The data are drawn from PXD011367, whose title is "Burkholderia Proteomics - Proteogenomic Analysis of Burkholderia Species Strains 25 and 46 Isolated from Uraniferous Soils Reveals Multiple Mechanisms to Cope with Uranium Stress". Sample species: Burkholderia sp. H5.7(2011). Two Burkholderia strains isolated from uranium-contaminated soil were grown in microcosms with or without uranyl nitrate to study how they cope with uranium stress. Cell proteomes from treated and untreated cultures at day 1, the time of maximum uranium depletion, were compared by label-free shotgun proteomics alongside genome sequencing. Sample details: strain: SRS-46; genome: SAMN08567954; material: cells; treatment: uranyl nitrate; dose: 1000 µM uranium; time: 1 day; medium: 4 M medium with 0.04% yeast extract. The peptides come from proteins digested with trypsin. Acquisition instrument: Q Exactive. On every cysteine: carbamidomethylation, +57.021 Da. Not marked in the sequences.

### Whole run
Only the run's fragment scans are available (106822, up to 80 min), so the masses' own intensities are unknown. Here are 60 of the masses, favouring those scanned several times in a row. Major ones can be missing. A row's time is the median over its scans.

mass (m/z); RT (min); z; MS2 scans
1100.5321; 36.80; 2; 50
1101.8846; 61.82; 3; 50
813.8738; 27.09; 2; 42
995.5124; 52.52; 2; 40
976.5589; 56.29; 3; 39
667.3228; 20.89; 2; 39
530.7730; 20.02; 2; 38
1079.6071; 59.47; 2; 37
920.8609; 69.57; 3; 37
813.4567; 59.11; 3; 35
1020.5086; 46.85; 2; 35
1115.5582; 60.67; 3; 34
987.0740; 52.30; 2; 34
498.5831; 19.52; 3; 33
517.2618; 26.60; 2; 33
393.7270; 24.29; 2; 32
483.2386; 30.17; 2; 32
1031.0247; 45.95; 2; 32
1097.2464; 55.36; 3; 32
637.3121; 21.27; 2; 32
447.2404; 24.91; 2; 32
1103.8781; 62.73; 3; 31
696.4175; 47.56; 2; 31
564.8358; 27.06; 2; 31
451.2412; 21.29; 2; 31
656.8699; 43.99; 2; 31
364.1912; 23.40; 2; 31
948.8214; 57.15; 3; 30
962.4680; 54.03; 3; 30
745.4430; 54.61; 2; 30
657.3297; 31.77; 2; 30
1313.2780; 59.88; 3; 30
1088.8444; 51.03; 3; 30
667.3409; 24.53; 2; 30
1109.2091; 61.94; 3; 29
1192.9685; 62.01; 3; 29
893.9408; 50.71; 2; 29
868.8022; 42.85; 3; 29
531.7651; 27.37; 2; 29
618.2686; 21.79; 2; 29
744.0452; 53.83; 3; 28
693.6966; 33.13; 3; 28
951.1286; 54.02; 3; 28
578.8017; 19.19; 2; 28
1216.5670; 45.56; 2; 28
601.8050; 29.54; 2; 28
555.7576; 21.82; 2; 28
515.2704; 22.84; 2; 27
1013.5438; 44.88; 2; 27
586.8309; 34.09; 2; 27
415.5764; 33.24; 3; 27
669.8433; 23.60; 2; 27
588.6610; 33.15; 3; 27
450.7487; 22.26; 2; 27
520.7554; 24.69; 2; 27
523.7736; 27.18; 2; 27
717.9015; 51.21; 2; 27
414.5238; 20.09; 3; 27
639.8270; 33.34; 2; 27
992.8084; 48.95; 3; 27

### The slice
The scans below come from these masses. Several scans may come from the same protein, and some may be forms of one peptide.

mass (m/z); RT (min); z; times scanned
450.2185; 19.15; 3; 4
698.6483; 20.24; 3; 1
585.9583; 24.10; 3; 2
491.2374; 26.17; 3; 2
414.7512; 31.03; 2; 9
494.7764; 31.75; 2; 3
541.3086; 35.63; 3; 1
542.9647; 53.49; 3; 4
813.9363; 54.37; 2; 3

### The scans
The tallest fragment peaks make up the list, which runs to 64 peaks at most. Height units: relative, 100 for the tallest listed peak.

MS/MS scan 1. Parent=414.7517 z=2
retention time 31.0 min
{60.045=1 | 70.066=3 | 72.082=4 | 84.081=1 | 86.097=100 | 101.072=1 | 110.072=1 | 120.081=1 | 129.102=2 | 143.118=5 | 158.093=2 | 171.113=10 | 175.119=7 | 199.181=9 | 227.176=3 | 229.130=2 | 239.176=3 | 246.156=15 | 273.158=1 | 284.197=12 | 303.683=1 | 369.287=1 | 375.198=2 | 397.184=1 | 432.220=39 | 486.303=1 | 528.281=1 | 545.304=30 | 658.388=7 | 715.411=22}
Ions assigned: 175.119 = y1, 246.156 = y2, 375.198 = y3, 432.220 = y4, 545.304 = y5, 273.158 = y5++, 658.388 = y6, 715.411 = y7, 171.113 = b2, 284.197 = b3, 158.093 = y1-NH3, 229.130 = y2-NH3, 528.281 = y5-NH3, 143.118 = a2, 199.181 = internal LI-CO, 227.176 = internal LI, 86.097 = immonium L/I
Interpretation: LGLIGEAR (very high)

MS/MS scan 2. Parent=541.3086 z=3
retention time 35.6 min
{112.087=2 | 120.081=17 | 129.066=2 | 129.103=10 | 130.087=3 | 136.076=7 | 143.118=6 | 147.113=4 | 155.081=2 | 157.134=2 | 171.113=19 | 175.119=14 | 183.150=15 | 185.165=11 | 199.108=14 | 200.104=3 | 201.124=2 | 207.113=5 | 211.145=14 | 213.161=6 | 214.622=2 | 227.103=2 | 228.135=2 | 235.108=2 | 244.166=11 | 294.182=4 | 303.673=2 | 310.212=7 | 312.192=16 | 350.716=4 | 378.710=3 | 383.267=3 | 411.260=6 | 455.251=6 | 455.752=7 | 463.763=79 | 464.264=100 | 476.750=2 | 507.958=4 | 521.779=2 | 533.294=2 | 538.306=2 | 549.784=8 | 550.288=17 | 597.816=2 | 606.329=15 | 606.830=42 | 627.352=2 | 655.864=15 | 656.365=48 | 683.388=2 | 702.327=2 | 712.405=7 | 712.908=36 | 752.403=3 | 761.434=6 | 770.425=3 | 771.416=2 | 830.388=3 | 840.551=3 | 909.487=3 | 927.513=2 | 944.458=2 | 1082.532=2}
Ions assigned: 175.119 = y1, 350.716 = y5++, 463.763 = y7++, 549.784 = y9++, 606.329 = y10++, 655.864 = y11++, 712.405 = y12++, 199.108 = b2, 312.192 = b3, 411.260 = b4, 909.487 = y7-NH3, 455.251 = y7-NH3++, 597.816 = y10-NH3++, 294.182 = b3-H2O, 171.113 = a2, 383.267 = a4, 310.212 = internal PLV, 752.403 = internal PEQQLR, 112.087 = immonium R-NH3, 455.752 = y7-NH3++ iso1
Interpretation: TPLVLGDPEQQLRR (very high)

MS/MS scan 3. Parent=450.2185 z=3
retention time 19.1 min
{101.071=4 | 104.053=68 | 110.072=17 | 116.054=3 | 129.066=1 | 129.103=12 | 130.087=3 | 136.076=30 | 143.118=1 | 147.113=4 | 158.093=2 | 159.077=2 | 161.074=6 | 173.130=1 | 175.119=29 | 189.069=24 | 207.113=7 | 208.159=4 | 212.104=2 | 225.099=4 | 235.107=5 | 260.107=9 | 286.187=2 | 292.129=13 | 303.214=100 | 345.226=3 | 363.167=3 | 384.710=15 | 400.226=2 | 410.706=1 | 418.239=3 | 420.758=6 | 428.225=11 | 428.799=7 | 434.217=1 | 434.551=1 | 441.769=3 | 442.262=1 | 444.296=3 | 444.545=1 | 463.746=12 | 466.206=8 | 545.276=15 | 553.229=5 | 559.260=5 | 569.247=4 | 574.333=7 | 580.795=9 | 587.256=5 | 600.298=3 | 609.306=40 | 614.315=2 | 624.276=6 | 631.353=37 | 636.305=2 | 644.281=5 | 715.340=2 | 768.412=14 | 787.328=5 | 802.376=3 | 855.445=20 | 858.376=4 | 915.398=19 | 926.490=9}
Ions assigned: 175.119 = y1, 303.214 = y2, 418.239 = y3, 574.333 = y5, 631.353 = y6, 768.412 = y7, 384.710 = y7++, 855.445 = y8, 428.225 = y8++, 926.490 = y9, 463.746 = y9++, 545.276 = y10++, 580.795 = y11++, 609.306 = y12++, 189.069 = b2, 260.107 = b3, 466.206 = b10++, 158.093 = y1-NH3, 286.187 = y2-NH3, 600.298 = y12-H2O++, 161.074 = a2, 444.545 = precursor-NH3+++, 101.071 = internal GA-CO, 129.066 = internal GA, 159.077 = internal AS, 207.113 = internal AY-CO, 225.099 = internal SH, 235.107 = internal AY, 292.129 = internal GAY, 363.167 = internal GAYA, 104.053 = immonium M, 110.072 = immonium H, 136.076 = immonium Y
Interpretation: MGAYASHGGVDKR (very high)

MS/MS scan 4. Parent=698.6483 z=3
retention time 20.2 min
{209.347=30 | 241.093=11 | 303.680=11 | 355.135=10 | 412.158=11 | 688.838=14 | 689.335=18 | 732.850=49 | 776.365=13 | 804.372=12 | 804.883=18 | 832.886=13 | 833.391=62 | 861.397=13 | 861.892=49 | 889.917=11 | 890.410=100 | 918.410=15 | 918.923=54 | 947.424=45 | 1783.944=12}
Ions assigned: no ion series assigned
Interpretation: no reliable match

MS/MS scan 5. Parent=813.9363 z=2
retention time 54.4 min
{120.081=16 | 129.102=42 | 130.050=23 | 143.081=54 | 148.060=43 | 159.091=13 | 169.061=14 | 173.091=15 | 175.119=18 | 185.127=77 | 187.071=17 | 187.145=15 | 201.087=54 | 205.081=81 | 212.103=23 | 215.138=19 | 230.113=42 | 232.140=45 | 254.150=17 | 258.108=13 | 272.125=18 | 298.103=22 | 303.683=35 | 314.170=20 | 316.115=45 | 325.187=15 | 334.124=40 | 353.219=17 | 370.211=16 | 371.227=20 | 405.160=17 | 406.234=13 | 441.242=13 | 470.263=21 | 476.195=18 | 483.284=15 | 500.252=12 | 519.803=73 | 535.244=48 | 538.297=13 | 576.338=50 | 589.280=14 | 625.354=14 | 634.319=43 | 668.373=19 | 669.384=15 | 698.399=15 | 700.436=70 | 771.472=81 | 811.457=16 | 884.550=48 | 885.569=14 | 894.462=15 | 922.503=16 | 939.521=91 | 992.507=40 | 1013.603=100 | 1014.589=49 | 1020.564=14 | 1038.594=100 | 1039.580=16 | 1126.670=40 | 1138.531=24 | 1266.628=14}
Ions assigned: 148.060 = y1, 205.081 = y2, 334.124 = y3, 405.160 = y4, 476.195 = y5, 589.280 = y6, 185.127 = b2, 371.227 = b4, 669.384 = b7, 811.457 = b9, 939.521 = b10, 1038.594 = b11, 130.050 = y1-H2O, 187.071 = y2-H2O, 316.115 = y3-H2O, 254.150 = b3-H2O, 353.219 = b4-H2O, 922.503 = b10-NH3, 1020.564 = b11-H2O, 258.108 = internal AEG, 272.125 = internal AAE
Interpretation: IASVINAAAQVIAAEGE (very high)

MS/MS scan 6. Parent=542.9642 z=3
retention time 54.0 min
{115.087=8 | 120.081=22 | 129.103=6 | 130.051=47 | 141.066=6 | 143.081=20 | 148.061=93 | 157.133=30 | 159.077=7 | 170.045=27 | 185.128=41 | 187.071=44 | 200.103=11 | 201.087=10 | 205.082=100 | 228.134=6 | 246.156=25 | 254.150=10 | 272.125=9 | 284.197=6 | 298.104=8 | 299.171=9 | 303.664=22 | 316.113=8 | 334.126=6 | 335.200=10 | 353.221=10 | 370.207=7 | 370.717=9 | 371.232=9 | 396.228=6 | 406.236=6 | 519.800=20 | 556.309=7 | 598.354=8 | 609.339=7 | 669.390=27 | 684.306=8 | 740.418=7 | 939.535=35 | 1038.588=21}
Same neutral mass as scan 5, in a different charge state and at about the same time. Recurring here: scan 5's b2, b4, b7, b10, b11, y1, y2 and y3.
Ions assigned: 148.061 = y1, 205.082 = y2, 334.126 = y3, 185.128 = b2, 371.232 = b4, 598.354 = b6, 669.390 = b7, 740.418 = b8, 939.535 = b10, 1038.588 = b11, 130.051 = y1-H2O, 187.071 = y2-H2O, 316.113 = y3-H2O, 254.150 = b3-H2O, 353.221 = b4-H2O, 157.133 = a2, 115.087 = internal AA-CO, 141.066 = internal AS-H2O, 143.081 = internal AA, 159.077 = internal AS, 200.103 = internal AQ, 201.087 = internal AE, 228.134 = internal IN, 272.125 = internal AAE, 284.197 = internal VIA, 299.171 = internal INA, 370.207 = internal INAA
Interpretation: IASVINAAAQVIAAEGE (very high)

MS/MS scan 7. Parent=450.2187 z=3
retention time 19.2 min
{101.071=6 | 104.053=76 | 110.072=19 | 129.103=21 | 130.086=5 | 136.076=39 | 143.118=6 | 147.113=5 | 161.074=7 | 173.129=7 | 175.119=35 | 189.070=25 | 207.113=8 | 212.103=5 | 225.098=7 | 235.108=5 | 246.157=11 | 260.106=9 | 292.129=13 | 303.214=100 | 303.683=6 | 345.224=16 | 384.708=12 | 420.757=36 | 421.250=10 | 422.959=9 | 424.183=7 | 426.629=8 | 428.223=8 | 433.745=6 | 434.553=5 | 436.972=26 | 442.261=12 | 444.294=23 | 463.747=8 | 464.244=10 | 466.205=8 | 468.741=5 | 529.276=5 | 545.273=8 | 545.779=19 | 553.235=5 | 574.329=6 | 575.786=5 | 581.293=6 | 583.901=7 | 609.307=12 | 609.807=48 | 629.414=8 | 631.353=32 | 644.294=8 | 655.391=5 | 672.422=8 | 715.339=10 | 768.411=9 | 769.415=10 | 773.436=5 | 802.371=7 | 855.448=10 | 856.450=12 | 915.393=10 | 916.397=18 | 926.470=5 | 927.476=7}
The same precursor as scan 3 and at about the same time. Recurring here: scan 3's y7, y7++, y8, y8++, y9, y9++, y10++ and y12++.
Ions assigned: 175.119 = y1, 303.214 = y2, 574.329 = y5, 631.353 = y6, 768.411 = y7, 384.708 = y7++, 855.448 = y8, 428.223 = y8++, 926.470 = y9, 463.747 = y9++, 545.273 = y10++, 609.307 = y12++, 189.070 = b2, 260.106 = b3, 466.205 = b10++, 161.074 = a2, 207.113 = internal AY-CO, 225.098 = internal SH, 235.108 = internal AY, 292.129 = internal GAY, 104.053 = immonium M, 110.072 = immonium H, 136.076 = immonium Y
Interpretation: MGAYASHGGVDKR (very high)

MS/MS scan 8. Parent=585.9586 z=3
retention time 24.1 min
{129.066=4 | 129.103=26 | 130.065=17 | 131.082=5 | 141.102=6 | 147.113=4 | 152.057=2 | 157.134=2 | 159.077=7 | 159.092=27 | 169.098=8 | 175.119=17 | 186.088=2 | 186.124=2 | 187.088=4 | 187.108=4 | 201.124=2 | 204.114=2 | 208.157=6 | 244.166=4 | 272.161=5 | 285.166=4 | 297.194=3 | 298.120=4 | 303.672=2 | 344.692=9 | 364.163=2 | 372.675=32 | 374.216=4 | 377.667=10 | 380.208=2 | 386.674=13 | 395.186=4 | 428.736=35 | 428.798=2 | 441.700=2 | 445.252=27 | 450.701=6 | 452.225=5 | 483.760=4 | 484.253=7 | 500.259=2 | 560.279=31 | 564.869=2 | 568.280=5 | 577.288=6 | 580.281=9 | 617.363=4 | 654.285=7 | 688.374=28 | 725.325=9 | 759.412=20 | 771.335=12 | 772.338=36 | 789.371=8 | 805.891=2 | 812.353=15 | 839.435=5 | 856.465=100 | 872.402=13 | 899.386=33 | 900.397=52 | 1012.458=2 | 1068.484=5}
Ions assigned: 175.119 = y1, 374.216 = y3, 445.252 = y4, 560.279 = y5, 688.374 = y6, 344.692 = y6++, 759.412 = y7, 380.208 = y7++, 856.465 = y8, 428.736 = y8++, 129.066 = b2, 285.166 = b3, 772.338 = b7, 386.674 = b7++, 900.397 = b8, 450.701 = b8++, 1068.484 = b10, 839.435 = y8-NH3, 483.760 = y9-H2O++, 484.253 = y9-NH3++, 577.288 = y10-NH3++, 805.891 = y14-NH3++, 377.667 = b7-H2O++, 441.700 = b8-H2O++, 872.402 = a8, 580.281 = precursor-NH3+++, 141.102 = internal PA-CO, 169.098 = internal PA, 297.194 = internal PAK, 159.092 = immonium W
Interpretation: GARDADWQPAKDAAQR (very high)

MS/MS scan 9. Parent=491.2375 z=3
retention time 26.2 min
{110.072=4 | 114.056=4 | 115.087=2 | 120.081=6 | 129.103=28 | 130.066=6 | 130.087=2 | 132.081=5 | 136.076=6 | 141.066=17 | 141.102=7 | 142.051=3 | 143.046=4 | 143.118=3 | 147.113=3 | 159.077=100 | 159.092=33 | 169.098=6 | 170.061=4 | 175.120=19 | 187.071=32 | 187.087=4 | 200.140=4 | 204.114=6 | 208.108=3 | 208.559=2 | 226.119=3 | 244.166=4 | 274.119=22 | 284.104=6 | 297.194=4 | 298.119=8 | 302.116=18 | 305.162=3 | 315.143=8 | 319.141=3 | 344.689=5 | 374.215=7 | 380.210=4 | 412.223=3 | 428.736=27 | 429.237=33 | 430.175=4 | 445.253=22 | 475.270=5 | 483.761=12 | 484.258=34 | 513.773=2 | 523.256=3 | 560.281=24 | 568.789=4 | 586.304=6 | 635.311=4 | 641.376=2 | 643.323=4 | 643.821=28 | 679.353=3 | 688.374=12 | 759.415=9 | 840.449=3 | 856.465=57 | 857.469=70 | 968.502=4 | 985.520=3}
Compared with scan 8, the neutral mass is about 284.16 Da lighter. The peaks in common include that scan's y4, y5, y6, y6++, y7, y7++, y8 and y8++.
Ions assigned: 175.120 = y1, 374.215 = y3, 445.253 = y4, 560.281 = y5, 688.374 = y6, 344.689 = y6++, 759.415 = y7, 380.210 = y7++, 856.465 = y8, 428.736 = y8++, 643.323 = y11++, 187.071 = b2, 483.761 = y9-H2O++, 484.258 = y9-NH3++, 159.077 = a2, 141.102 = internal PA-CO, 169.098 = internal PA, 200.140 = internal AK, 226.119 = internal QP, 274.119 = internal DW-CO, 297.194 = internal PAK, 302.116 = internal DW, 315.143 = internal WQ, 412.223 = internal PAKD, 430.175 = internal DWQ, 159.092 = immonium W
Interpretation: DADWQPAKDAAQR (very high)

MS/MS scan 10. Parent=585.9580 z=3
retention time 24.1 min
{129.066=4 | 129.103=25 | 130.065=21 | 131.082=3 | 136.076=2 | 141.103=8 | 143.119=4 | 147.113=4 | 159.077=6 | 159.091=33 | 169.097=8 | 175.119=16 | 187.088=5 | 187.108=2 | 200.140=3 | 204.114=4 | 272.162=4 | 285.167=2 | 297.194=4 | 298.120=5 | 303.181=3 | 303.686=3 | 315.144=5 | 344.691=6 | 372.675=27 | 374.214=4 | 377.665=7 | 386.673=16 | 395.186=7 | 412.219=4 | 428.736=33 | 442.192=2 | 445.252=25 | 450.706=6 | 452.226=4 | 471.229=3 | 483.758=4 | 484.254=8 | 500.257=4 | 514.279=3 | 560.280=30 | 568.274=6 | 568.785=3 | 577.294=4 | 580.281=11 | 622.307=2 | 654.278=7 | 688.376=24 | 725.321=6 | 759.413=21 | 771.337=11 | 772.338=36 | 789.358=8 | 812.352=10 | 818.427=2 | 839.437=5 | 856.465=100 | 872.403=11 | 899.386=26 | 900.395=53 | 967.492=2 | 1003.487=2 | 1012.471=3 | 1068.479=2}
The same precursor as scan 8 and at about the same time. Recurring here: that scan's y3, y4, y5, y6, y6++, y7, y8 and y8++.
Ions assigned: 175.119 = y1, 303.181 = y2, 374.214 = y3, 445.252 = y4, 560.280 = y5, 688.376 = y6, 344.691 = y6++, 759.413 = y7, 856.465 = y8, 428.736 = y8++, 129.066 = b2, 285.167 = b3, 471.229 = b5, 772.338 = b7, 386.673 = b7++, 900.395 = b8, 450.706 = b8++, 1068.479 = b10, 839.437 = y8-NH3, 967.492 = y9-NH3, 483.758 = y9-H2O++, 484.254 = y9-NH3++, 577.294 = y10-NH3++, 377.665 = b7-H2O++, 442.192 = b8-NH3++, 872.403 = a8, 580.281 = precursor-NH3+++, 141.103 = internal PA-CO, 169.097 = internal PA, 200.140 = internal AK, 297.194 = internal PAK, 315.144 = internal WQ, 412.219 = internal PAKD, 159.091 = immonium W
Interpretation: GARDADWQPAKDAAQR (very high)

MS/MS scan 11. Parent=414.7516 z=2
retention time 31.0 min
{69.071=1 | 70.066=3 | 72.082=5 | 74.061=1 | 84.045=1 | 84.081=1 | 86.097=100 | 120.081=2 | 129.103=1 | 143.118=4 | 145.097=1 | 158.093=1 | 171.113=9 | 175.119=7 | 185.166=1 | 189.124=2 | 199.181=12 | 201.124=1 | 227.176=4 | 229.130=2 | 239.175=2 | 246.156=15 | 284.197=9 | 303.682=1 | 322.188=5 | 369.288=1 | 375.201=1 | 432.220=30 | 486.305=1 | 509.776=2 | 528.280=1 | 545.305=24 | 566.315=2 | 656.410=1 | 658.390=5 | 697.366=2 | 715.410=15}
Same precursor as scan 1 and at about the same time. The peaks in common include that scan's b3, y1, y2, y3, y4, y5, y6 and y7.
Ions assigned: 175.119 = y1, 246.156 = y2, 375.201 = y3, 432.220 = y4, 545.305 = y5, 658.390 = y6, 715.410 = y7, 171.113 = b2, 284.197 = b3, 158.093 = y1-NH3, 229.130 = y2-NH3, 528.280 = y5-NH3, 143.118 = a2, 199.181 = internal LI-CO, 227.176 = internal LI, 84.045 = immonium E-H2O, 86.097 = immonium L/I
Interpretation: LGLIGEAR (very high)

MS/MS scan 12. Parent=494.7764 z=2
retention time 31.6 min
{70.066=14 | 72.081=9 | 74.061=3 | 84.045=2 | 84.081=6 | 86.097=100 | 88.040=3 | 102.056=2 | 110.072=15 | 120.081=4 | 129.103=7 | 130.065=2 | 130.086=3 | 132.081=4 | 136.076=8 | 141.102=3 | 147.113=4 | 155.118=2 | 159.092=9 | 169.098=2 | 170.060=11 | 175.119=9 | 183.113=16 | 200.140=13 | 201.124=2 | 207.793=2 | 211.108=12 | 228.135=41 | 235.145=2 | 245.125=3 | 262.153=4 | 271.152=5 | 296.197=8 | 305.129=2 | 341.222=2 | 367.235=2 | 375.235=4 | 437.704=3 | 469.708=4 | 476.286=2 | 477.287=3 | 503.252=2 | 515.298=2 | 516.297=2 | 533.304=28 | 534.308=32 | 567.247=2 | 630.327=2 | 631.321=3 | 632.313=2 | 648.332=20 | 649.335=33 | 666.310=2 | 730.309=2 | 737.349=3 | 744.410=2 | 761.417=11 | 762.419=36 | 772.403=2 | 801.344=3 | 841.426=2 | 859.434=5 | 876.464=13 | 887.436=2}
Ions assigned: 175.119 = y1, 262.153 = y2, 375.235 = y3, 476.286 = y4, 533.304 = y5, 648.332 = y6, 761.417 = y7, 228.135 = b2, 341.222 = b3, 245.125 = y2-NH3, 515.298 = y5-H2O, 630.327 = y6-H2O, 211.108 = b2-NH3, 200.140 = a2, 183.113 = internal IS-H2O, 201.124 = internal IS, 74.061 = immonium T, 86.097 = immonium L/I, 88.040 = immonium D
Interpretation: LNLDGTISR (very high)

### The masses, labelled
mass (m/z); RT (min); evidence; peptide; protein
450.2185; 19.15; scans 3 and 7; MGAYASHGGVDKR; a variant or close relative of ahpD
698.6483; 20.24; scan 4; unassigned; -
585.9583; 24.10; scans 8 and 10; GARDADWQPAKDAAQR; Bacteriocin (A0A0J5WL10)
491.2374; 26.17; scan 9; DADWQPAKDAAQR; Bacteriocin (A0A0J5WL10)
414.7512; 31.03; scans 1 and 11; LGLIGEAR; GTP cyclohydrolase 1 type 2 homolog (A0A102KXX5)
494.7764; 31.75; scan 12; LNLDGTISR; ahpD
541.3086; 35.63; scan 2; TPLVLGDPEQQLRR; GTP cyclohydrolase 1 type 2 homolog (A0A102KXX5)
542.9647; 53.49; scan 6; IASVINAAAQVIAAEGE; ahpD
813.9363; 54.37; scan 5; IASVINAAAQVIAAEGE; ahpD

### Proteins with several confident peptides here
- Scans 1, 2 and 11: 2 peptides of GTP cyclohydrolase 1 type 2 homolog (WI38_27860, A0A102KXX5, Burkholderia ubonensis). These scans cover residues 116-123 and 155-168 of its 248 residues.
- Scans 3, 5, 6, 7 and 12: 3 peptides of Alkyl hydroperoxide reductase AhpD (ahpD, A0A2S8IY08, Burkholderia cepacia) or of its close relatives.
- Scans 8, 9 and 10: 2 peptides of Bacteriocin (VL15_28565, A0A0J5WL10, Burkholderia cepacia). These scans cover residues 95-110 of its 271 residues.